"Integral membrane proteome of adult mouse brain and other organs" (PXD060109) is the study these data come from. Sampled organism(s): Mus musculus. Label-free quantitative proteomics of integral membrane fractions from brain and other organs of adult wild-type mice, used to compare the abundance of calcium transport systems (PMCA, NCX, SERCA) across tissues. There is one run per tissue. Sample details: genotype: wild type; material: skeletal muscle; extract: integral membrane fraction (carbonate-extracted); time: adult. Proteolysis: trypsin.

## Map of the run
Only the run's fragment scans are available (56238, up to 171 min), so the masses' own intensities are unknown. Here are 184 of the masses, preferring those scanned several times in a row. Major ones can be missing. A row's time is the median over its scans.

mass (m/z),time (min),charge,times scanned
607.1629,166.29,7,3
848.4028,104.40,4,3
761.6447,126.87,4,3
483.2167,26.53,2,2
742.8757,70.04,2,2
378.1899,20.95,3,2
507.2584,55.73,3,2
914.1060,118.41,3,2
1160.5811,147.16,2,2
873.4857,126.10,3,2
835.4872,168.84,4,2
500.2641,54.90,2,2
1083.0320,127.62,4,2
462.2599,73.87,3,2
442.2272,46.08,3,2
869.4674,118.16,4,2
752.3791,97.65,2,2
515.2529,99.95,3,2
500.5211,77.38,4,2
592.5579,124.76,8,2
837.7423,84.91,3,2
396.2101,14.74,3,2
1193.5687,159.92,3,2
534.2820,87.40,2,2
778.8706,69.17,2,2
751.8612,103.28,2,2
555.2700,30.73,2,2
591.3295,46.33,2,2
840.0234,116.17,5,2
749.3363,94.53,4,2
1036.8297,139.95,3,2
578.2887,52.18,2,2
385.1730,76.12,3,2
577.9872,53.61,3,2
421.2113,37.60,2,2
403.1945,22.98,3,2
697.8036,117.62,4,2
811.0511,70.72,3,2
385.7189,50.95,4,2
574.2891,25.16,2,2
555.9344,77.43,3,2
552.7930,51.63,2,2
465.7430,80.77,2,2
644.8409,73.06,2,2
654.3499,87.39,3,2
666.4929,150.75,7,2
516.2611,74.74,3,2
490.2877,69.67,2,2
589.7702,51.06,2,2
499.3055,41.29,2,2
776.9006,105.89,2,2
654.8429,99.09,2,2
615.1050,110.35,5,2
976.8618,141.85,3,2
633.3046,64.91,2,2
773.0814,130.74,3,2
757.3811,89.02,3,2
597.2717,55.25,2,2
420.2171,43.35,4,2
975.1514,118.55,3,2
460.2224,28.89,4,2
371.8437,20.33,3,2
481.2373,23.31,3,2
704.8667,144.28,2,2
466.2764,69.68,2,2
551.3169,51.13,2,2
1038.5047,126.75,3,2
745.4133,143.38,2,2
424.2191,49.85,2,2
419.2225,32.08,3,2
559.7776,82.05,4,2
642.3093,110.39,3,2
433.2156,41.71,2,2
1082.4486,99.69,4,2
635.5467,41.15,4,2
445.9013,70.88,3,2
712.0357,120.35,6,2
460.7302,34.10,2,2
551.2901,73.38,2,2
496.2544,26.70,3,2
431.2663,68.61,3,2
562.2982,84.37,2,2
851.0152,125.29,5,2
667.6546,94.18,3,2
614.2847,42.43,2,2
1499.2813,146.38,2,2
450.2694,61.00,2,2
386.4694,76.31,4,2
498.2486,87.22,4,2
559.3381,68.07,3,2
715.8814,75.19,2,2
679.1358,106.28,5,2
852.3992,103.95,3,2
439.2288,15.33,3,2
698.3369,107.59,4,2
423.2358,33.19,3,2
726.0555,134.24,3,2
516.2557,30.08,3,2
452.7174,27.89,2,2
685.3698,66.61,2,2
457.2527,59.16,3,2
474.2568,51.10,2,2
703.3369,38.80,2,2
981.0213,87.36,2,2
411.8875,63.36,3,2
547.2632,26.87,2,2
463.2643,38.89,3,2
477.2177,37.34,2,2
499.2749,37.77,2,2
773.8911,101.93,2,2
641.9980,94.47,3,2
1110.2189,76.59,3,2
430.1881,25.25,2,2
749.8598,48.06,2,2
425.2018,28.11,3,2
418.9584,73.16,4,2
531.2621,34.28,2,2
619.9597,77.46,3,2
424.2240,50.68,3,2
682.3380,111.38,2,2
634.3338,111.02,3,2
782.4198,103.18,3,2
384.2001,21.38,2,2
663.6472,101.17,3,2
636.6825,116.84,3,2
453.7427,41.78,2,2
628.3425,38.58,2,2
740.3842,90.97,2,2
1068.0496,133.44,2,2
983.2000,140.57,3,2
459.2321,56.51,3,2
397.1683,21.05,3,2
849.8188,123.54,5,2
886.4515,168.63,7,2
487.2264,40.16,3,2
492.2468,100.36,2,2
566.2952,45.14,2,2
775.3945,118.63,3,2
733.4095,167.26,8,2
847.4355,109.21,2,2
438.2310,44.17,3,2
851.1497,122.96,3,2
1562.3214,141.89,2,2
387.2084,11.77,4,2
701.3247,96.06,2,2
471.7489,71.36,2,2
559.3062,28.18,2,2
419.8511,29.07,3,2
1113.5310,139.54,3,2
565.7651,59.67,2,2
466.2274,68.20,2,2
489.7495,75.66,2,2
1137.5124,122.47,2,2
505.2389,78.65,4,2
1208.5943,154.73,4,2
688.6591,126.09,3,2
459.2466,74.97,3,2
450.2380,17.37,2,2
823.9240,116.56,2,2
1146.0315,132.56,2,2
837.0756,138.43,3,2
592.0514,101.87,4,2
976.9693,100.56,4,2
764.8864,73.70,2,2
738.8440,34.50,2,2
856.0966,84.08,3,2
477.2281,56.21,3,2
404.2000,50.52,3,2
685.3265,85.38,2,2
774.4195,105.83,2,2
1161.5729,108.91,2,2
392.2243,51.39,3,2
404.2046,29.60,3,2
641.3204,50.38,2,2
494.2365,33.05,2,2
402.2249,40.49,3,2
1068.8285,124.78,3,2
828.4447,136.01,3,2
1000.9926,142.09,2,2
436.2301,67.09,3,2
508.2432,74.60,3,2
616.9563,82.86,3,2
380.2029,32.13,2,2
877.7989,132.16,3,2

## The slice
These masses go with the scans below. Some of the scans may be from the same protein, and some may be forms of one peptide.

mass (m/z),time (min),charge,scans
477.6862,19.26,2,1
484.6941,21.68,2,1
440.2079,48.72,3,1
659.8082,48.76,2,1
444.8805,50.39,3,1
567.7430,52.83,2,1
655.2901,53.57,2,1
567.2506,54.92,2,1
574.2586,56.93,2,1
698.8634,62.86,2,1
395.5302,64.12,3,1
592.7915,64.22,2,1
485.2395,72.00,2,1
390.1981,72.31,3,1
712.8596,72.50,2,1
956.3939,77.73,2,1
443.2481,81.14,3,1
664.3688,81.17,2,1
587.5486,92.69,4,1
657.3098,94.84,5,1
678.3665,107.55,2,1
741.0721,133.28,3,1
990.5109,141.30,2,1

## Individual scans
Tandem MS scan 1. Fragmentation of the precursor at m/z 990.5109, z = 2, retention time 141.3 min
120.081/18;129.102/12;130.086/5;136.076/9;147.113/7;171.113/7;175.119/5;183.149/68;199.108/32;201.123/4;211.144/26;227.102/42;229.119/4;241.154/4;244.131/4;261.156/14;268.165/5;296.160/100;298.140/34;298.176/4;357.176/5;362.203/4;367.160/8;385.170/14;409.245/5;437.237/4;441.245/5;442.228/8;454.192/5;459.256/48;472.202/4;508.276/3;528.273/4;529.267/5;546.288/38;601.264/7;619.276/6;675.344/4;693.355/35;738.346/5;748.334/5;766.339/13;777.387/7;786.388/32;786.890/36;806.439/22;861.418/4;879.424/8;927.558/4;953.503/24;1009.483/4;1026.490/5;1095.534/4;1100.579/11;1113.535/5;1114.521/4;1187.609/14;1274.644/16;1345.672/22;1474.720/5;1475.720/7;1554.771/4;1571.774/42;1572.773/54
Assigned peaks: 147.11 -> y(1) +K; 261.16 -> y(2) +N; 362.20 -> y(3) +T; 459.26 -> y(4) +P; 546.29 -> y(5) +S; 693.36 -> y(6) +F; 806.44 -> y(7) +I; 953.50 -> y(8) +F; 1100.58 -> y(9) +F; 1187.61 -> y(10) +S; 1274.64 -> y(11) +S; 1345.67 -> y(12) +A; 1474.72 -> y(13) +E; 1571.77 -> y(14) +P; 786.39 -> y(14) 2+; 199.11 -> b(2) +[Formyl]-AV; 296.16 -> b(3) +P; 409.25 -> b(4) +I; 129.10 -> y(1)-H2O; 130.09 -> y(1)-NH3; 244.13 -> y(2)-NH3; 441.25 -> y(4)-H2O; 442.23 -> y(4)-NH3; 528.27 -> y(5)-H2O; 529.27 -> y(5)-NH3; 675.34 -> y(6)-H2O; 777.39 -> y(14)-H2O 2+; 171.11 -> a(2); 268.17 -> a(3); 183.15 -> internal PI-CO; 211.14 -> internal PI; 227.10 -> internal PE; 298.14 -> internal PEA; 385.17 -> internal PEAS; 437.24 -> internal PIPE; 472.20 -> internal PEASS; 508.28 -> internal PIPEA; 619.28 -> internal PEASSF; 120.08 -> immonium F; 786.89 -> y(14) 2+ isotope; 1475.72 -> y(13) isotope; 1572.77 -> y(14) isotope
Peptide call: [Formyl]-AVPIPEASSFFIFSPTNK
Confidence: probable

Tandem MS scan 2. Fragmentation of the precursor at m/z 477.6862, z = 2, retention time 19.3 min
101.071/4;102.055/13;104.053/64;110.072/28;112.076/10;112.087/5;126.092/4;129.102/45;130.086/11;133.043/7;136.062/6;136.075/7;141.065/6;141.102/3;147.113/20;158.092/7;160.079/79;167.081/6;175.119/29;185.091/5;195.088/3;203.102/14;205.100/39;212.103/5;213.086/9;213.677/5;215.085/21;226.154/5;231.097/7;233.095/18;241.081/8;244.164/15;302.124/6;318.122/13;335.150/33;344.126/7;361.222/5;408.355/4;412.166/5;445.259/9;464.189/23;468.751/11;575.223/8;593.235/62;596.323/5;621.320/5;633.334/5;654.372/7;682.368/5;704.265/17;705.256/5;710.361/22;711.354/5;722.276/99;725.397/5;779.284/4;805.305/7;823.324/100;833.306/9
Assigned peaks: 175.12 -> y(1) +R; 335.15 -> y(2) +C[Carbamidomethyl]; 464.19 -> y(3) +E; 593.24 -> y(4) +E; 722.28 -> y(5) +E; 823.32 -> y(6) +T; 412.17 -> y(6) 2+; 233.10 -> b(2) +MT; 158.09 -> y(1)-NH3; 318.12 -> y(2)-NH3; 575.22 -> y(4)-H2O; 704.27 -> y(5)-H2O; 705.26 -> y(5)-NH3; 215.09 -> b(2)-H2O; 344.13 -> b(3)-H2O; 205.10 -> a(2); 203.10 -> internal TE-CO; 213.09 -> internal TE-H2O; 231.10 -> internal TE; 102.06 -> immonium E; 104.05 -> immonium M; 112.09 -> immonium R-NH3; 133.04 -> immonium C(cam)
Peptide call: MTEEEC[Carbamidomethyl]R
Confidence: confident

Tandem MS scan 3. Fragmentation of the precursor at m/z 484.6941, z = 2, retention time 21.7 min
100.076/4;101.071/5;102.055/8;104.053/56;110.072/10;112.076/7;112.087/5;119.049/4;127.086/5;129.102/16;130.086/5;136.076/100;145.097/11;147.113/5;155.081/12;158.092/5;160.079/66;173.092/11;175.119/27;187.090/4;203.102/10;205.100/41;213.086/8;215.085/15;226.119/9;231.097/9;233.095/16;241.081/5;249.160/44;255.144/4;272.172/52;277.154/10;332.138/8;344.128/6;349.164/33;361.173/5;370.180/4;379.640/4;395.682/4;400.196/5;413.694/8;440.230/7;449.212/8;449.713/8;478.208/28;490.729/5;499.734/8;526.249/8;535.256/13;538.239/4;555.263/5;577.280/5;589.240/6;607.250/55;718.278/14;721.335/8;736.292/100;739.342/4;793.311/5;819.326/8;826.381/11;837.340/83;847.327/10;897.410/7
Compared with scan 2, this peptide measures about 14.02 Da heavier. Shared peaks include scan 2's b(2) and y(1). Shifted by that mass: that scan's y(2) to 349.16, y(3) to 478.21, y(4) to 607.25, y(5) to 736.29, y(6) to 837.34.
Assigned peaks: 175.12 -> y(1) +R; 349.16 -> y(2) +C[Propionamide]; 478.21 -> y(3) +E; 607.25 -> y(4) +E; 736.29 -> y(5) +E; 837.34 -> y(6) +T; 233.10 -> b(2) +MT; 158.09 -> y(1)-NH3; 332.14 -> y(2)-NH3; 589.24 -> y(4)-H2O; 718.28 -> y(5)-H2O; 819.33 -> y(6)-H2O; 215.09 -> b(2)-H2O; 344.13 -> b(3)-H2O; 205.10 -> a(2); 203.10 -> internal TE-CO; 213.09 -> internal TE-H2O; 231.10 -> internal TE; 102.06 -> immonium E; 104.05 -> immonium M; 112.09 -> immonium R-NH3
Peptide call: MTEEEC[Propionamide]R
Confidence: probable

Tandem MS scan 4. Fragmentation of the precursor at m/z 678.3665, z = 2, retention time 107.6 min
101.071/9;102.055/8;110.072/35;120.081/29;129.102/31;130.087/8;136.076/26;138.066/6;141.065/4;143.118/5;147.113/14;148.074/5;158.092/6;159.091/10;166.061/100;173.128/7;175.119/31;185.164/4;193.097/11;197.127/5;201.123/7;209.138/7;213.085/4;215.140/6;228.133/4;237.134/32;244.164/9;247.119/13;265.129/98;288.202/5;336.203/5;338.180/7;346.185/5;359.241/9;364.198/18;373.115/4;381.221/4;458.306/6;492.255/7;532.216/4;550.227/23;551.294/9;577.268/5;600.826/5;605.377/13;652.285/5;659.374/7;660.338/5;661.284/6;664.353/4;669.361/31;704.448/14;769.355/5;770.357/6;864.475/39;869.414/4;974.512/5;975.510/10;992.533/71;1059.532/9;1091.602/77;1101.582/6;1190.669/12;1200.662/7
Assigned peaks: 175.12 -> y(1) +R; 288.20 -> y(2) +I; 359.24 -> y(3) +A; 458.31 -> y(4) +V; 605.38 -> y(5) +F; 704.45 -> y(6) +V; 864.48 -> y(7) +C[Carbamidomethyl]; 992.53 -> y(8) +Q; 1091.60 -> y(9) +V; 1190.67 -> y(10) +V; 166.06 -> b(1) +[Formyl]-H; 265.13 -> b(2) +V; 364.20 -> b(3) +V; 492.26 -> b(4) +Q; 652.29 -> b(5) +C[Carbamidomethyl]; 158.09 -> y(1)-NH3; 975.51 -> y(8)-NH3; 247.12 -> b(2)-H2O; 346.19 -> b(3)-H2O; 138.07 -> a(1); 237.13 -> a(2); 336.20 -> a(3); 669.36 -> prec-H2O 2+; 228.13 -> internal VQ; 101.07 -> immonium Q; 110.07 -> immonium H; 120.08 -> immonium F
Peptide call: [Formyl]-HVVQC[Carbamidomethyl]VFVAIR
Confidence: probable

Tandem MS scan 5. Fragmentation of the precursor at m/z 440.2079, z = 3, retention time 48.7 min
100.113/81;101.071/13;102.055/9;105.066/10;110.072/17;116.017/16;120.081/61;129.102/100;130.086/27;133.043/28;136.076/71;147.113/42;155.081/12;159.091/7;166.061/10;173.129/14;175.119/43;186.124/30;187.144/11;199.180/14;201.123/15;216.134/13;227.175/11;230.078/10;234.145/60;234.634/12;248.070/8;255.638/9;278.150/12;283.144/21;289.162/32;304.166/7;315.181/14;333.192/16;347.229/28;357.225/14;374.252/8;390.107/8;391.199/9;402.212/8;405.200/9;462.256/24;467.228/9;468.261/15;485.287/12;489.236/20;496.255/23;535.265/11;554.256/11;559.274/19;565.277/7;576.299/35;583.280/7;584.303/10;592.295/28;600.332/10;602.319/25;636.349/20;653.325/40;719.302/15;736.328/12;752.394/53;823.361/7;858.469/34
Assigned peaks: 147.11 -> y(1) +K; 234.15 -> y(2) +S; 347.23 -> y(3) +L; 462.26 -> y(4) +D; 576.30 -> y(5) +N; 736.33 -> y(6) +C[Carbamidomethyl]; 823.36 -> y(7) +S; 186.12 -> b(2) +GK; 333.19 -> b(3) +F; 496.26 -> b(4) +Y; 129.10 -> y(1)-H2O; 130.09 -> y(1)-NH3; 216.13 -> y(2)-H2O; 559.27 -> y(5)-NH3; 719.30 -> y(6)-NH3; 315.18 -> b(3)-H2O; 565.28 -> b(5)-H2O; 283.14 -> b(5)-H2O 2+; 468.26 -> a(4); 390.11 -> internal C[Carbamidomethyl]ND; 120.08 -> immonium F; 133.04 -> immonium C(cam); 136.08 -> immonium Y
Peptide call: GKFYSC[Carbamidomethyl]NDLSK
Confidence: confident

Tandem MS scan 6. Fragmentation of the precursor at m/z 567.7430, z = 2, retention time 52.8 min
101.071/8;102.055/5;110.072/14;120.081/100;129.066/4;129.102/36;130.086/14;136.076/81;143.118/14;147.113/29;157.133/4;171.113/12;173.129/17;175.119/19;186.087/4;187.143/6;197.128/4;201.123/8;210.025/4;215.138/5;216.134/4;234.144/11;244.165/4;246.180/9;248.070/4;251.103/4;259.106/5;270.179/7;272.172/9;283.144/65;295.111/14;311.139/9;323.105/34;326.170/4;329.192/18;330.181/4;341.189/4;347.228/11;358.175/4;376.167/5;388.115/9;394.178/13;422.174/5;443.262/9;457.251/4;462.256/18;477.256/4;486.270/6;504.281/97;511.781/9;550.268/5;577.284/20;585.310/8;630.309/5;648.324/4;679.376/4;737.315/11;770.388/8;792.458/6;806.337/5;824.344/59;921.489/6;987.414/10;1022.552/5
Relative to scan 5, this peptide measures about 184.13 Da lighter. Shared peaks include that scan's y(1), y(2), y(3) and y(4).
Assigned peaks: 147.11 -> y(1) +K; 234.14 -> y(2) +S; 347.23 -> y(3) +L; 462.26 -> y(4) +D; 577.28 -> y(5) +N[Deamidated]; 737.32 -> y(6) +C[Carbamidomethyl]; 824.34 -> y(7) +S; 987.41 -> y(8) +Y; 311.14 -> b(2) +FY; 129.10 -> y(1)-H2O; 130.09 -> y(1)-NH3; 216.13 -> y(2)-H2O; 806.34 -> y(7)-H2O; 283.14 -> a(2); 173.13 -> internal LS-CO; 201.12 -> internal LS; 248.07 -> internal SC[Carbamidomethyl]; 251.10 -> internal YS; 120.08 -> immonium F; 136.08 -> immonium Y
Peptide call: FYSC[Carbamidomethyl]N[Deamidated]DLSK
Confidence: confident

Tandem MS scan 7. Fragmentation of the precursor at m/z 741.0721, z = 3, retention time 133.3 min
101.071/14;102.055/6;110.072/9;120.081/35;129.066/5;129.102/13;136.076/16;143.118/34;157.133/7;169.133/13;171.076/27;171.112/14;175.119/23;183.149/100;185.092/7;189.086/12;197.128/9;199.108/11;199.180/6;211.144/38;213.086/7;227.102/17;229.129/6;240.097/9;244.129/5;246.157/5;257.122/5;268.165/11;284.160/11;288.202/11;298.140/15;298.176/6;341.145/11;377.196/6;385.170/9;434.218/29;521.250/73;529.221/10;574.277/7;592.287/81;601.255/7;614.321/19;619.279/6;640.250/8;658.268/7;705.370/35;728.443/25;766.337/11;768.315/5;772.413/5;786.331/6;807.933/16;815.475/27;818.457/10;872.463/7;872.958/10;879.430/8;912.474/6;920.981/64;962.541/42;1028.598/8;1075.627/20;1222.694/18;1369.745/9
Assigned peaks: 175.12 -> y(1) +R; 288.20 -> y(2) +I; 728.44 -> y(6); 815.48 -> y(7) +S; 962.54 -> y(8) +F; 1075.63 -> y(9) +I; 1222.69 -> y(10) +F; 1369.75 -> y(11) +F; 772.41 -> y(13) 2+ +SS; 807.93 -> y(14) 2+ +A; 872.46 -> y(15) 2+ +E; 920.98 -> y(16) 2+ +P; 171.11 -> b(2) +AV; 268.17 -> b(3) +P; 912.47 -> y(16)-NH3 2+; 143.12 -> a(2); 298.14 -> internal PEA; 385.17 -> internal PEAS; 102.06 -> immonium E; 120.08 -> immonium F; 872.96 -> y(15) 2+ isotope
Peptide call: AVPIPEASSFFIFSPTNKIR
Confidence: confident

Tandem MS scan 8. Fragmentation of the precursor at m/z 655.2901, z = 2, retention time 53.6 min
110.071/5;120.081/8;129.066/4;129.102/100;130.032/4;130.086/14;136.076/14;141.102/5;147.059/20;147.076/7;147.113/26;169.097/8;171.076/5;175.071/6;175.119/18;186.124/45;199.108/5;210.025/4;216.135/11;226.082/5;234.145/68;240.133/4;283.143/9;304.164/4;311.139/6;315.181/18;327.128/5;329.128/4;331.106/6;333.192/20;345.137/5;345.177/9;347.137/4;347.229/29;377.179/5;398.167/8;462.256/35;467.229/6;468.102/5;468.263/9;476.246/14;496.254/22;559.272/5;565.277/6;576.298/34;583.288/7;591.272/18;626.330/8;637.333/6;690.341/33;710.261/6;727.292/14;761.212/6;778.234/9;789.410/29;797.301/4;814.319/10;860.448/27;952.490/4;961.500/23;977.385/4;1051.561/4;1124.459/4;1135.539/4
Relative to scan 5, the neutral mass is about 9.04 Da lighter. The peaks in common include scan 5's b(2), b(3), b(4), y(1), y(2), y(3), y(4) and y(5). Shifted by that mass: scan 5's y(6) to 727.29, y(7) to 814.32.
Assigned peaks: 147.11 -> y(1) +K; 234.15 -> y(2) +S; 347.23 -> y(3) +L; 462.26 -> y(4) +D; 576.30 -> y(5) +N; 727.29 -> y(6) +C[Trioxidation]; 814.32 -> y(7) +S; 977.39 -> y(8) +Y; 1124.46 -> y(9) +F; 186.12 -> b(2) +GK; 333.19 -> b(3) +F; 496.25 -> b(4) +Y; 583.29 -> b(5) +S; 129.10 -> y(1)-H2O; 130.09 -> y(1)-NH3; 216.14 -> y(2)-H2O; 559.27 -> y(5)-NH3; 710.26 -> y(6)-NH3; 797.30 -> y(7)-NH3; 169.10 -> b(2)-NH3; 315.18 -> b(3)-H2O; 565.28 -> b(5)-H2O; 283.14 -> b(5)-H2O 2+; 468.26 -> a(4); 311.14 -> internal FY; 468.10 -> internal SC[Trioxidation]ND; 120.08 -> immonium F; 136.08 -> immonium Y
Peptide call: GKFYSC[Trioxidation]NDLSK
Confidence: probable

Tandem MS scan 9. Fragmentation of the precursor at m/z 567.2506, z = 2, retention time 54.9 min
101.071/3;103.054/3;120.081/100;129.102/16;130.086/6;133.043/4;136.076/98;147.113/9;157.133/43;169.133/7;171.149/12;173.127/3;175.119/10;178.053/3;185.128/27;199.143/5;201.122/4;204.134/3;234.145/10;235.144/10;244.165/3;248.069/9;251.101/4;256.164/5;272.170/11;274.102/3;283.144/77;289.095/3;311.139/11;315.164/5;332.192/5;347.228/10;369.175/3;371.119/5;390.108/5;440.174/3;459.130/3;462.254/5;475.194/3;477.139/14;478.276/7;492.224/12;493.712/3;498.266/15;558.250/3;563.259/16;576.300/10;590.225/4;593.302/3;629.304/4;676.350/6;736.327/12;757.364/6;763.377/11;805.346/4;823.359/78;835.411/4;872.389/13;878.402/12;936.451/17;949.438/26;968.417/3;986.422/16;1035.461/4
Against scan 6, the neutral mass is about 0.98 Da lighter. The peaks in common include scan 6's b(2), y(1), y(2), y(3) and y(4). Moved by the same mass: that scan's y(5) to 576.30, y(6) to 736.33, y(7) to 823.36, y(8) to 986.42.
Assigned peaks: 147.11 -> y(1) +K; 234.15 -> y(2) +S; 347.23 -> y(3) +L; 462.25 -> y(4) +D; 576.30 -> y(5) +N; 736.33 -> y(6) +C[Carbamidomethyl]; 823.36 -> y(7) +S; 986.42 -> y(8) +Y; 493.71 -> y(8) 2+; 311.14 -> b(2) +FY; 129.10 -> y(1)-H2O; 130.09 -> y(1)-NH3; 805.35 -> y(7)-H2O; 968.42 -> y(8)-H2O; 283.14 -> a(2); 173.13 -> internal LS-CO; 201.12 -> internal LS; 248.07 -> internal SC[Carbamidomethyl]; 251.10 -> internal YS; 390.11 -> internal C[Carbamidomethyl]ND; 477.14 -> internal SC[Carbamidomethyl]ND; 120.08 -> immonium F; 133.04 -> immonium C(cam); 136.08 -> immonium Y
Peptide call: FYSC[Carbamidomethyl]NDLSK
Confidence: confident

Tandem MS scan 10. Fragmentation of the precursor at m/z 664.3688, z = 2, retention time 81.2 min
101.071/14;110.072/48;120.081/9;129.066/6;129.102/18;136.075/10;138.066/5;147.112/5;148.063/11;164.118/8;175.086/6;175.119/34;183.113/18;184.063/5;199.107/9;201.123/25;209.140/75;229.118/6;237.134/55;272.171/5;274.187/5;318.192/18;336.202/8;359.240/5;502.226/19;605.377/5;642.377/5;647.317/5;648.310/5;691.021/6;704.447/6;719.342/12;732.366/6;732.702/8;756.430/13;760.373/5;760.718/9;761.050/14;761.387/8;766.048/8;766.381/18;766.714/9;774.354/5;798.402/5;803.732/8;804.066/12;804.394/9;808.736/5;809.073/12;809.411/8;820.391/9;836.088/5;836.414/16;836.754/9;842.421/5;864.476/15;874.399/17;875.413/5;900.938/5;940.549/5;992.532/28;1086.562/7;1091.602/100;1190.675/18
Compared with scan 4, this peptide measures about 28.00 Da lighter. Recurring here: that scan's y(1), y(3), y(5), y(6), y(7), y(8), y(9) and y(10). Moved by the same mass: that scan's b(2) to 237.13, b(3) to 336.20.
Assigned peaks: 175.12 -> y(1) +R; 359.24 -> y(3) +AI; 605.38 -> y(5) +FV; 704.45 -> y(6) +V; 864.48 -> y(7) +C[Carbamidomethyl]; 992.53 -> y(8) +Q; 1091.60 -> y(9) +V; 1190.68 -> y(10) +V; 237.13 -> b(2) +HV; 336.20 -> b(3) +V; 318.19 -> b(3)-H2O; 209.14 -> a(2); 101.07 -> immonium Q; 110.07 -> immonium H; 120.08 -> immonium F
Peptide call: HVVQC[Carbamidomethyl]VFVAIR
Confidence: confident

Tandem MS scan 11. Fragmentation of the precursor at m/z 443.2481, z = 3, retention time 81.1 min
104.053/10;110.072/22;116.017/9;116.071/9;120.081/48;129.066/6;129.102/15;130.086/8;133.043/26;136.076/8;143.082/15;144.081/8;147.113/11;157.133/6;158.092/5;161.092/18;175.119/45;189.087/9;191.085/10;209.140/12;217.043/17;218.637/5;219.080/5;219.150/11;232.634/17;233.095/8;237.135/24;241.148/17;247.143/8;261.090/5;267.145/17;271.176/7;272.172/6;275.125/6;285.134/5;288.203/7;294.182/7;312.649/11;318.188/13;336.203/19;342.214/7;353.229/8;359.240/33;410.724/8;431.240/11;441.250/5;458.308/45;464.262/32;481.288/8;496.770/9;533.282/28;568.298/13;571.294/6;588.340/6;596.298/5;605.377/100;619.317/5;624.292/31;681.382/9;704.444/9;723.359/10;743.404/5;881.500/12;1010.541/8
The same neutral mass as scan 10, at another charge and at about the same time. The peaks in common include scan 10's b(2), b(3), y(1), y(3), y(5) and y(6).
Assigned peaks: 175.12 -> y(1) +R; 288.20 -> y(2) +I; 359.24 -> y(3) +A; 458.31 -> y(4) +V; 605.38 -> y(5) +F; 704.44 -> y(6) +V; 496.77 -> y(8) 2+ +QC[Carbamidomethyl]; 237.14 -> b(2) +HV; 336.20 -> b(3) +V; 464.26 -> b(4) +Q; 232.63 -> b(4) 2+; 624.29 -> b(5) +C[Carbamidomethyl]; 312.65 -> b(5) 2+; 723.36 -> b(6) +V; 158.09 -> y(1)-NH3; 271.18 -> y(2)-NH3; 342.21 -> y(3)-NH3; 209.14 -> a(2); 596.30 -> a(5); 219.15 -> internal VF-CO; 247.14 -> internal VF; 110.07 -> immonium H; 120.08 -> immonium F; 133.04 -> immonium C(cam)
Peptide call: HVVQC[Carbamidomethyl]VFVAIR
Confidence: confident
Likely co-fragmented peptide: TSMESLIHHFK (3+, m/z 443.89): 147.11 -> y(1); 189.09 -> b(2); 294.18 -> y(2); 431.24 -> y(3); 568.30 -> y(4); 681.38 -> y(5); 881.50 -> y(7); 1010.54 -> y(8)

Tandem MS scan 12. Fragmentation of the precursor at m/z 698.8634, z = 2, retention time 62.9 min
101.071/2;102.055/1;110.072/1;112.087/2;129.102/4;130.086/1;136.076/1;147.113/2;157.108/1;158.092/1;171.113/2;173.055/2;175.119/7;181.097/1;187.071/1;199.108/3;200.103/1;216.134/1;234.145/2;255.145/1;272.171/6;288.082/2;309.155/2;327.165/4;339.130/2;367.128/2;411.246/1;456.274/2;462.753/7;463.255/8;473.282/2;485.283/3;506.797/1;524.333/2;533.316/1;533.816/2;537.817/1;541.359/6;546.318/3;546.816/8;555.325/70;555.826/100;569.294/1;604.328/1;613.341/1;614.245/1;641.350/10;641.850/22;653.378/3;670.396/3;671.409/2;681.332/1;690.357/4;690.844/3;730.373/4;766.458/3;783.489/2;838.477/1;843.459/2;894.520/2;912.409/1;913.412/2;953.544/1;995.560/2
Assigned peaks: 175.12 -> y(1) +R; 272.17 -> y(2) +P; 541.36 -> y(4) +LR; 670.40 -> y(5) +E; 783.49 -> y(6) +I; 456.27 -> y(7) 2+ +Q; 506.80 -> y(8) 2+ +T; 555.33 -> y(9) 2+ +P; 641.35 -> y(11) 2+ +GD; 173.06 -> b(2) +DG; 288.08 -> b(3) +D; 614.25 -> b(6) +PTQ; 157.11 -> y(1)-H2O; 158.09 -> y(1)-NH3; 255.15 -> y(2)-NH3; 411.25 -> y(3)-NH3; 524.33 -> y(4)-NH3; 653.38 -> y(5)-NH3; 766.46 -> y(6)-NH3; 894.52 -> y(7)-NH3; 995.56 -> y(8)-NH3; 546.32 -> y(9)-H2O 2+; 546.82 -> y(9)-NH3 2+; 604.33 -> y(10)-NH3 2+; 367.13 -> b(4)-H2O; 690.36 -> prec-NH3 2+; 171.11 -> internal PT-CO; 181.10 -> internal PT-H2O; 199.11 -> internal PT; 309.16 -> internal PTQ-H2O; 327.17 -> internal PTQ; 569.29 -> internal PTQIE; 101.07 -> immonium Q; 102.06 -> immonium E; 112.09 -> immonium R-NH3
Peptide call: DGDPTQIELRPR
Confidence: confident

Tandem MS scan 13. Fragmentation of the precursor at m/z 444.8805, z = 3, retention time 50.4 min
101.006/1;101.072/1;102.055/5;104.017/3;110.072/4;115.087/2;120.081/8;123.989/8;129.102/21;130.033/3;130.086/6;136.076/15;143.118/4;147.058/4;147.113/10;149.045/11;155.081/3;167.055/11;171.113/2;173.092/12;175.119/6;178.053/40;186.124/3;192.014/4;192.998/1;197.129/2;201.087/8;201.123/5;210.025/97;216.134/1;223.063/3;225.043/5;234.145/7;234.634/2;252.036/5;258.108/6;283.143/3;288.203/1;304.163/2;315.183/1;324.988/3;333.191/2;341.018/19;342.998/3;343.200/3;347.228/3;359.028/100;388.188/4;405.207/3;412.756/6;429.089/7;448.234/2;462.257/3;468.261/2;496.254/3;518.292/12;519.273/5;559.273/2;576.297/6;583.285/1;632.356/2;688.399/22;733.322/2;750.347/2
Assigned peaks: 147.11 -> y(1) +K; 234.15 -> y(2) +S; 347.23 -> y(3) +L; 462.26 -> y(4) +D; 576.30 -> y(5) +N; 750.35 -> y(6) +C[Propionamide]; 186.12 -> b(2) +GK; 333.19 -> b(3) +F; 496.25 -> b(4) +Y; 583.29 -> b(5) +S; 129.10 -> y(1)-H2O; 130.09 -> y(1)-NH3; 216.13 -> y(2)-H2O; 559.27 -> y(5)-NH3; 733.32 -> y(6)-NH3; 315.18 -> b(3)-H2O; 283.14 -> b(5)-H2O 2+; 468.26 -> a(4); 120.08 -> immonium F; 136.08 -> immonium Y
Peptide call: GKFYSC[Propionamide]NDLSK
Confidence: possible

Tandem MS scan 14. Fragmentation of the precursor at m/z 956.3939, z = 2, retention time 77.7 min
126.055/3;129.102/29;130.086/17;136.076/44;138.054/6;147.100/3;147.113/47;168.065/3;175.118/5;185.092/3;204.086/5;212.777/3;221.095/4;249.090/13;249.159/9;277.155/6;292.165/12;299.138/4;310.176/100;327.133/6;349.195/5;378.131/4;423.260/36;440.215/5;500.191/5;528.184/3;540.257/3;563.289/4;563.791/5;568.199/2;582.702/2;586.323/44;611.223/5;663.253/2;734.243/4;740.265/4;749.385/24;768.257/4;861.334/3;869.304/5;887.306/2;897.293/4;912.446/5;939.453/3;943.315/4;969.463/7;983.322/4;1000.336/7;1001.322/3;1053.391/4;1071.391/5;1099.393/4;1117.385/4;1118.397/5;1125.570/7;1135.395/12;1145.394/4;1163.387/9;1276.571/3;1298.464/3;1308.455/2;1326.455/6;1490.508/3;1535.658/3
Assigned peaks: 147.11 -> y(1) +K; 310.18 -> y(2) +Y; 423.26 -> y(3) +I; 586.32 -> y(4) +Y; 749.39 -> y(5) +Y; 912.45 -> y(6) +Y; 969.46 -> y(7) +G; 1125.57 -> y(8) +R; 563.29 -> y(8) 2+; 1276.57 -> y(9) +C[Trioxidation]; 249.09 -> b(2) +M[Oxidation]T; 378.13 -> b(3) +E; 943.32 -> b(7); 1000.34 -> b(8) +G; 1163.39 -> b(9) +Y; 1326.46 -> b(10) +Y; 129.10 -> y(1)-H2O; 130.09 -> y(1)-NH3; 292.17 -> y(2)-H2O; 185.09 -> b(2)-CH4SO; 1099.39 -> b(9)-CH4SO; 1145.39 -> b(9)-H2O; 1308.46 -> b(10)-H2O; 221.10 -> a(2); 1135.40 -> a(9); 1298.46 -> a(10); 249.16 -> internal YI-CO; 277.16 -> internal YI; 299.14 -> internal YY-CO; 327.13 -> internal YY; 440.22 -> internal YYI; 528.18 -> internal C[Trioxidation]RGY; 540.26 -> internal RGYY; 136.08 -> immonium Y; 563.79 -> y(8) 2+ isotope
Peptide call: M[Oxidation]TEEEC[Trioxidation]RGYYYIYK
Confidence: probable

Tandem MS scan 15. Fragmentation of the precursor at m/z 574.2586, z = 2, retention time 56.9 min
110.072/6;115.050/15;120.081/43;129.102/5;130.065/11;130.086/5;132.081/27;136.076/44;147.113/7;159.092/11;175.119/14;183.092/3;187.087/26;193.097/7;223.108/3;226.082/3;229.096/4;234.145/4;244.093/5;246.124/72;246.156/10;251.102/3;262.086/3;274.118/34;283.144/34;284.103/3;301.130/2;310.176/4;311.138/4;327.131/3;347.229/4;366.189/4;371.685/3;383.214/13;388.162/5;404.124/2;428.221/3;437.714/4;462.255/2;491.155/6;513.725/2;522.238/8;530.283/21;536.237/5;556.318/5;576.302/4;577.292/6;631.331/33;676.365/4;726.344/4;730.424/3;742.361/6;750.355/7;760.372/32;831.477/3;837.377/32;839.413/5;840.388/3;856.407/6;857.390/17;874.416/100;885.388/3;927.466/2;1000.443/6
Relative to scan 9, this peptide measures about 14.02 Da heavier. Recurring here: that scan's b(2), y(1), y(2), y(3), y(4) and y(5). Shifted by that mass: scan 9's y(6) to 750.36, y(7) to 837.38, y(8) to 1000.44.
Assigned peaks: 147.11 -> y(1) +K; 234.15 -> y(2) +S; 347.23 -> y(3) +L; 462.26 -> y(4) +D; 576.30 -> y(5) +N; 750.36 -> y(6) +C[Propionamide]; 837.38 -> y(7) +S; 1000.44 -> y(8) +Y; 311.14 -> b(2) +FY; 129.10 -> y(1)-H2O; 130.09 -> y(1)-NH3; 283.14 -> a(2); 404.12 -> internal C[Propionamide]ND; 491.16 -> internal SC[Propionamide]ND; 120.08 -> immonium F; 136.08 -> immonium Y
Peptide call: FYSC[Propionamide]NDLSK
Confidence: likely

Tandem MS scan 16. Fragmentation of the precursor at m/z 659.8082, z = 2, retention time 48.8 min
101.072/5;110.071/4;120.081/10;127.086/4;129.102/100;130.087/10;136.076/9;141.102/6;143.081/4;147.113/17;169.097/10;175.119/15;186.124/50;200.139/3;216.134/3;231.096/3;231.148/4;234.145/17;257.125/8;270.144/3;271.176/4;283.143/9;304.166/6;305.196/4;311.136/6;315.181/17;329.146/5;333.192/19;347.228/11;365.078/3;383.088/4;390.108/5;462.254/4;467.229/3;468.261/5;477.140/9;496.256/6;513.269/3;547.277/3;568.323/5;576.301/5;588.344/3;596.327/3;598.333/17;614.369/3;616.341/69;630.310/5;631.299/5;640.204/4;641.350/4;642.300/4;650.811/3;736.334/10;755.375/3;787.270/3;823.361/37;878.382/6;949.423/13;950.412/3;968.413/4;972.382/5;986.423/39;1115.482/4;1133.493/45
Same neutral mass as scan 5, at another charge and at about the same time. Shared peaks include scan 5's b(4), y(1), y(2), y(3), y(4), y(5), y(6) and y(7).
Assigned peaks: 147.11 -> y(1) +K; 234.15 -> y(2) +S; 347.23 -> y(3) +L; 462.25 -> y(4) +D; 576.30 -> y(5) +N; 736.33 -> y(6) +C[Carbamidomethyl]; 823.36 -> y(7) +S; 986.42 -> y(8) +Y; 1133.49 -> y(9) +F; 631.30 -> y(10) 2+ +K; 186.12 -> b(2) +GK; 333.19 -> b(3) +F; 496.26 -> b(4) +Y; 972.38 -> b(8); 129.10 -> y(1)-H2O; 130.09 -> y(1)-NH3; 216.13 -> y(2)-H2O; 968.41 -> y(8)-H2O; 1115.48 -> y(9)-H2O; 169.10 -> b(2)-NH3; 315.18 -> b(3)-H2O; 283.14 -> b(5)-H2O 2+; 305.20 -> a(3); 468.26 -> a(4); 311.14 -> internal FY; 390.11 -> internal C[Carbamidomethyl]ND; 477.14 -> internal SC[Carbamidomethyl]ND; 120.08 -> immonium F; 136.08 -> immonium Y
Peptide call: GKFYSC[Carbamidomethyl]NDLSK
Confidence: confident

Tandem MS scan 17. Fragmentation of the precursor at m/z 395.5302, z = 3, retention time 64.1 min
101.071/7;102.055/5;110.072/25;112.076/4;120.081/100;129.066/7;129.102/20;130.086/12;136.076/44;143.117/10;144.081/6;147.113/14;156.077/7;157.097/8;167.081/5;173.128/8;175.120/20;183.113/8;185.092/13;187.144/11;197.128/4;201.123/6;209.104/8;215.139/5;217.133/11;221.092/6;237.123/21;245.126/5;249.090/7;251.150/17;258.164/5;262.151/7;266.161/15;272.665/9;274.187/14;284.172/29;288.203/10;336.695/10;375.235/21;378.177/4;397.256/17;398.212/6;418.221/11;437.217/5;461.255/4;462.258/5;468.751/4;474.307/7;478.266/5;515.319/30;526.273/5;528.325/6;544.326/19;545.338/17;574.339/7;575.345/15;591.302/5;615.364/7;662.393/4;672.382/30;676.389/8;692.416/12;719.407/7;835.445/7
Assigned peaks: 147.11 -> y(1) +K; 284.17 -> y(2) +H; 397.26 -> y(3) +L; 544.33 -> y(4) +F; 272.67 -> y(4) 2+; 615.36 -> y(5) +A; 672.38 -> y(6) +G; 336.70 -> y(6) 2+; 835.45 -> y(7) +Y; 468.75 -> y(8) 2+ +T; 249.09 -> b(2) +M[Oxidation]T; 129.10 -> y(1)-H2O; 130.09 -> y(1)-NH3; 266.16 -> y(2)-H2O; 185.09 -> b(2)-CH4SO; 221.09 -> a(2); 101.07 -> internal GA-CO; 129.07 -> internal GA; 251.15 -> internal LH; 110.07 -> immonium H; 120.08 -> immonium F; 136.08 -> immonium Y
Peptide call: M[Oxidation]TTYGAFLHK
Confidence: confident

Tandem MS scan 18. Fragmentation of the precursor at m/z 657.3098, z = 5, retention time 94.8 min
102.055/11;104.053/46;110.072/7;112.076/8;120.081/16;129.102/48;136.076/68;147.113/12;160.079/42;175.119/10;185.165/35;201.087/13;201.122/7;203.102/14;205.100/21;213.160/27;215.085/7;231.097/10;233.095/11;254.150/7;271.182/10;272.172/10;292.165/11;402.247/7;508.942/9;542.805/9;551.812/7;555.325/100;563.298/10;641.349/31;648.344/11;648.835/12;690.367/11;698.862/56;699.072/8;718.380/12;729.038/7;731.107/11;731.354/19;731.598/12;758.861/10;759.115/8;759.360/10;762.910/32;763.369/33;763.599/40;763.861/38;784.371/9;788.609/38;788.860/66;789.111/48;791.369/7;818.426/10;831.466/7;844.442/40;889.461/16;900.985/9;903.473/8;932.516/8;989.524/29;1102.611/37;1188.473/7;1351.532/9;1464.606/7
Relative to scan 12, the neutral mass is about 1885.80 Da heavier. Recurring here: that scan's y(1), y(2), y(9) 2+ and y(11) 2+.
Assigned peaks: 175.12 -> y(1) +R; 272.17 -> y(2) +P; 271.18 -> y(4) 2+ +LR; 555.33 -> y(9) 2+; 641.35 -> y(11) 2+ +GD; 698.86 -> y(12) 2+ +D; 762.91 -> y(13) 2+ +K; 508.94 -> y(13) 3+; 844.44 -> y(14) 2+ +Y; 563.30 -> y(14) 3+; 900.99 -> y(15) 2+ +I; 233.10 -> b(2) +MT; 215.09 -> b(2)-H2O; 205.10 -> a(2); 102.06 -> immonium E; 104.05 -> immonium M; 136.08 -> immonium Y
Peptide call: MTEEEC[Carbamidomethyl]RGYYYIYKDGDPTQIELRPR
Confidence: probable

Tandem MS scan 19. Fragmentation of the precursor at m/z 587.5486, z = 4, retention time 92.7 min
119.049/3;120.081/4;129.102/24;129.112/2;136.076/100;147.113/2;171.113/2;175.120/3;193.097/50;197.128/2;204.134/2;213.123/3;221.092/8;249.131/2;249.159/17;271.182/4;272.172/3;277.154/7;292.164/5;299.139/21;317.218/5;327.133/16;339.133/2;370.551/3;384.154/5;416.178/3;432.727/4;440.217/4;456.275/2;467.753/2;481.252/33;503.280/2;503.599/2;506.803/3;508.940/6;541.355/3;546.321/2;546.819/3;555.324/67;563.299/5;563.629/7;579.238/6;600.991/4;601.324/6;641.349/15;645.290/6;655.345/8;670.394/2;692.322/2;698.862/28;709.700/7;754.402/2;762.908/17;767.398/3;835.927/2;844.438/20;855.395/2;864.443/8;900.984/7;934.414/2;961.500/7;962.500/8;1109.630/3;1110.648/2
Relative to scan 18, this peptide measures about 935.35 Da lighter. Shared peaks include scan 18's y(9) 2+, y(11) 2+, y(12) 2+, y(13) 2+, y(13) 3+, y(14) 2+, y(14) 3+ and y(15) 2+.
Assigned peaks: 175.12 -> y(1) +R; 272.17 -> y(2) +P; 541.36 -> y(4) +LR; 271.18 -> y(4) 2+; 670.39 -> y(5) +E; 456.28 -> y(7) 2+ +QI; 506.80 -> y(8) 2+ +T; 1109.63 -> y(9) +P; 555.32 -> y(9) 2+; 370.55 -> y(9) 3+; 641.35 -> y(11) 2+ +GD; 698.86 -> y(12) 2+ +D; 762.91 -> y(13) 2+ +K; 508.94 -> y(13) 3+; 844.44 -> y(14) 2+ +Y; 563.30 -> y(14) 3+; 900.98 -> y(15) 2+ +I; 600.99 -> y(15) 3+; 655.35 -> y(16) 3+ +Y; 709.70 -> y(17) 3+ +Y; 221.09 -> b(2) +GY; 384.15 -> b(3) +Y; 546.32 -> y(9)-H2O 2+; 754.40 -> y(13)-NH3 2+; 835.93 -> y(14)-NH3 2+; 193.10 -> a(2); 249.16 -> internal YI-CO; 277.15 -> internal YI; 292.16 -> internal YK; 299.14 -> internal YY-CO; 327.13 -> internal YY; 416.18 -> internal KDGD; 440.22 -> internal YYI; 129.11 -> immonium R; 136.08 -> immonium Y; 563.63 -> y(14) 3+ isotope; 601.32 -> y(15) 3+ isotope
Peptide call: GYYYIYKDGDPTQIELRPR
Confidence: confident

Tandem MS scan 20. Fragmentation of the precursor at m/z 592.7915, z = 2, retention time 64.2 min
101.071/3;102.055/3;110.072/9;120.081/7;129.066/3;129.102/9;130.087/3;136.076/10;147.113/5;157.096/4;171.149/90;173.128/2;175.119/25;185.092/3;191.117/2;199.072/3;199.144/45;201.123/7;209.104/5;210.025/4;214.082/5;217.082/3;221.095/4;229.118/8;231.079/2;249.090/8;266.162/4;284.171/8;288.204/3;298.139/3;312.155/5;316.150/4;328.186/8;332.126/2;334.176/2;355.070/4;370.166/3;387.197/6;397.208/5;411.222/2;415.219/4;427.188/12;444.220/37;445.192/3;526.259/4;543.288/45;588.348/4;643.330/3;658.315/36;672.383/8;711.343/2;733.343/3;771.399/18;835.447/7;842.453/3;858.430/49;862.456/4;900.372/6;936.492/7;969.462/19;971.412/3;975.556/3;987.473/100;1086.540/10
The same neutral mass as scan 17, in a different charge state and at about the same time. Shared peaks include that scan's b(2), y(1), y(2), y(6) and y(7).
Assigned peaks: 147.11 -> y(1) +K; 284.17 -> y(2) +H; 672.38 -> y(6); 835.45 -> y(7) +Y; 936.49 -> y(8) +T; 249.09 -> b(2) +M[Oxidation]T; 129.10 -> y(1)-H2O; 130.09 -> y(1)-NH3; 266.16 -> y(2)-H2O; 185.09 -> b(2)-CH4SO; 231.08 -> b(2)-H2O; 332.13 -> b(3)-H2O; 221.10 -> a(2); 110.07 -> immonium H; 120.08 -> immonium F; 136.08 -> immonium Y
Peptide call: M[Oxidation]TTYGAFLHK
Confidence: probable
Likely co-fragmented peptide: VVESLDVGPDR (2+, m/z 593.31): 175.12 -> y(1); 199.14 -> b(2); 328.19 -> b(3); 387.20 -> y(3); 415.22 -> b(4); 444.22 -> y(4); 543.29 -> y(5); 643.33 -> b(6); 658.32 -> y(6); 771.40 -> y(7); 858.43 -> y(8); 987.47 -> y(9); 1086.54 -> y(10)

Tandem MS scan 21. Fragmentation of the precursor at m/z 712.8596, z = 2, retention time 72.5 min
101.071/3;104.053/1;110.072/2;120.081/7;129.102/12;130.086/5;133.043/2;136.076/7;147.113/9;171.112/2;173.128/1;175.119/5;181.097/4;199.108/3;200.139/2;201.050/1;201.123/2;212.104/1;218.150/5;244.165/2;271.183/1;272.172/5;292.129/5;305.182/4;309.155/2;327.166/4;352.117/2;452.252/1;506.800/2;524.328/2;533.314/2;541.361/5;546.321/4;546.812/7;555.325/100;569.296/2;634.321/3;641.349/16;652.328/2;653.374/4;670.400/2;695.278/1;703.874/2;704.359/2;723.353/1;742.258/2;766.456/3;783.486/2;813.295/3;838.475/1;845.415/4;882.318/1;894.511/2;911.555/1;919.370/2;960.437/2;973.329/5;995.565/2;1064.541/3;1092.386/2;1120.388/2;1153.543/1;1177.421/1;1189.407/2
Relative to scan 12, this peptide measures about 27.99 Da heavier. Recurring here: that scan's y(1), y(2), y(4), y(5), y(6), y(8) 2+, y(9) 2+ and y(11) 2+. Moved by the same mass: scan 12's b(2) to 201.05.
Assigned peaks: 175.12 -> y(1) +R; 272.17 -> y(2) +P; 541.36 -> y(4) +LR; 670.40 -> y(5) +E; 783.49 -> y(6) +I; 911.56 -> y(7) +Q; 506.80 -> y(8) 2+ +T; 555.33 -> y(9) 2+ +P; 641.35 -> y(11) 2+ +GD; 201.05 -> b(2) +[Formyl]-DG; 1153.54 -> b(10); 524.33 -> y(4)-NH3; 653.37 -> y(5)-NH3; 766.46 -> y(6)-NH3; 894.51 -> y(7)-NH3; 995.57 -> y(8)-NH3; 546.32 -> y(9)-H2O 2+; 546.81 -> y(9)-NH3 2+; 171.11 -> internal PT-CO; 181.10 -> internal PT-H2O; 199.11 -> internal PT; 309.16 -> internal PTQ-H2O; 327.17 -> internal PTQ; 569.30 -> internal PTQIE; 101.07 -> immonium Q
Peptide call: [Formyl]-DGDPTQIELRPR
Confidence: probable

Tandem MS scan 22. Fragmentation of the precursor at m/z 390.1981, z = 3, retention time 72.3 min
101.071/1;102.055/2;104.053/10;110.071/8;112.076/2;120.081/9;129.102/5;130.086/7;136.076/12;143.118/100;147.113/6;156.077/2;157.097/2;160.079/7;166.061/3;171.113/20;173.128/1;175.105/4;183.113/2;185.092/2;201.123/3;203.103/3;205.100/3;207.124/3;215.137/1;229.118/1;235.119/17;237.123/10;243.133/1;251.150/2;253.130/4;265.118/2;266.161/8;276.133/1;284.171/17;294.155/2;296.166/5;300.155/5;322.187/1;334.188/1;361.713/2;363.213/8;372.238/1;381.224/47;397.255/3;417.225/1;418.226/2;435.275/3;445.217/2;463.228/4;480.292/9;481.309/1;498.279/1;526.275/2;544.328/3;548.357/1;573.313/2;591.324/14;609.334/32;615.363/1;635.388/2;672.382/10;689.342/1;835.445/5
Against scan 20, this peptide measures about 16.00 Da lighter. Shared peaks include that scan's y(1), y(2), y(6) and y(7).
Assigned peaks: 147.11 -> y(1) +K; 284.17 -> y(2) +H; 397.26 -> y(3) +L; 544.33 -> y(4) +F; 615.36 -> y(5) +A; 672.38 -> y(6) +G; 835.45 -> y(7) +Y; 418.23 -> y(7) 2+; 129.10 -> y(1)-H2O; 130.09 -> y(1)-NH3; 266.16 -> y(2)-H2O; 205.10 -> a(2); 276.13 -> internal GAF; 104.05 -> immonium M; 110.07 -> immonium H; 120.08 -> immonium F; 136.08 -> immonium Y
Peptide call: MTTYGAFLHK
Confidence: confident

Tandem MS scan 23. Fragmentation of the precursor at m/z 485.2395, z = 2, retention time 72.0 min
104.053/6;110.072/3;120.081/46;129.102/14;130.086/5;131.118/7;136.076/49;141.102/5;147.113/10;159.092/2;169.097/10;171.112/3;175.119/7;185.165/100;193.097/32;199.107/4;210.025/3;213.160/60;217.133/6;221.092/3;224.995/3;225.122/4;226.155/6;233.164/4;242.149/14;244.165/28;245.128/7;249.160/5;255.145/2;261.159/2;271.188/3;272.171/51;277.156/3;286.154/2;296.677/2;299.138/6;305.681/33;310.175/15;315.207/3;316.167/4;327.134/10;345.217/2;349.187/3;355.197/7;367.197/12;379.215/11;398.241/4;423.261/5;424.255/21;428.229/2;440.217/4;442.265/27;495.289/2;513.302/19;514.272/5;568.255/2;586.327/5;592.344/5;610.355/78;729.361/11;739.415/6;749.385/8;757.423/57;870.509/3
Relative to scan 14, the neutral mass is about 942.31 Da lighter. Shared peaks include scan 14's y(1), y(2), y(3), y(4) and y(5).
Assigned peaks: 147.11 -> y(1) +K; 310.18 -> y(2) +Y; 423.26 -> y(3) +I; 586.33 -> y(4) +Y; 749.39 -> y(5) +Y; 221.09 -> b(2) +GY; 129.10 -> y(1)-H2O; 130.09 -> y(1)-NH3; 193.10 -> a(2); 136.08 -> immonium Y
Peptide call: GYYYIYK
Confidence: confident

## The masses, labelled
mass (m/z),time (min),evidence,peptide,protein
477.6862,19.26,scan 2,MTEEEC[Carbamidomethyl]R,Cacna1s
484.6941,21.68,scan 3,MTEEEC[Propionamide]R,Cacna1s
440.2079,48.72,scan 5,GKFYSC[Carbamidomethyl]NDLSK,Cacna1s
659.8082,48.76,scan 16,GKFYSC[Carbamidomethyl]NDLSK,Cacna1s
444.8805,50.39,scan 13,GKFYSC[Propionamide]NDLSK (only a guess),"Cacna1s, if the peptide is right"
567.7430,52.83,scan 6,FYSC[Carbamidomethyl]N[Deamidated]DLSK,Cacna1s
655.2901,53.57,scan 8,GKFYSC[Trioxidation]NDLSK,Cacna1s
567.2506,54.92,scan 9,FYSC[Carbamidomethyl]NDLSK,Cacna1s
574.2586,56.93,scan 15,FYSC[Propionamide]NDLSK (uncertain),"Cacna1s, if the peptide is right"
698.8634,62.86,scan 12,DGDPTQIELRPR,Cacna1s
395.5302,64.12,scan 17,M[Oxidation]TTYGAFLHK,Cacna1s
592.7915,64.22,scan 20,M[Oxidation]TTYGAFLHK,Cacna1s
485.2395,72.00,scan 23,GYYYIYK,Cacna1s
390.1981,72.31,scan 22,MTTYGAFLHK,Cacna1s
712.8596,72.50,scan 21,[Formyl]-DGDPTQIELRPR,Cacna1s
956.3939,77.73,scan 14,M[Oxidation]TEEEC[Trioxidation]RGYYYIYK,Cacna1s
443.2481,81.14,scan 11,HVVQC[Carbamidomethyl]VFVAIR,Cacna1s (or a close relative)
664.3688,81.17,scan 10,HVVQC[Carbamidomethyl]VFVAIR,Cacna1s (or a close relative)
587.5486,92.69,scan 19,GYYYIYKDGDPTQIELRPR,Cacna1s
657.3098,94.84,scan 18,MTEEEC[Carbamidomethyl]RGYYYIYKDGDPTQIELRPR,Cacna1s
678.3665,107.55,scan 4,[Formyl]-HVVQC[Carbamidomethyl]VFVAIR,Cacna1s (or a close relative)
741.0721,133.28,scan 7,AVPIPEASSFFIFSPTNKIR,Cacna1s
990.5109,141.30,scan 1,[Formyl]-AVPIPEASSFFIFSPTNK,Cacna1s

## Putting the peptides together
- Scans 1, 2, 3, 4, 5, 6, 7, 8, 9, 10, 11, 12, 14, 16, 17, 18, 19, 20, 21, 22 and 23: 12 peptides of Voltage-dependent L-type calcium channel subunit alpha-1S (Cacna1s, Q02789). These scans cover residues 770-789, 851-860, 916-926 and 952-988 of its 1852 residues. 1 of the peptides could also come from a close relative. Scans 13 and 15 may belong here too.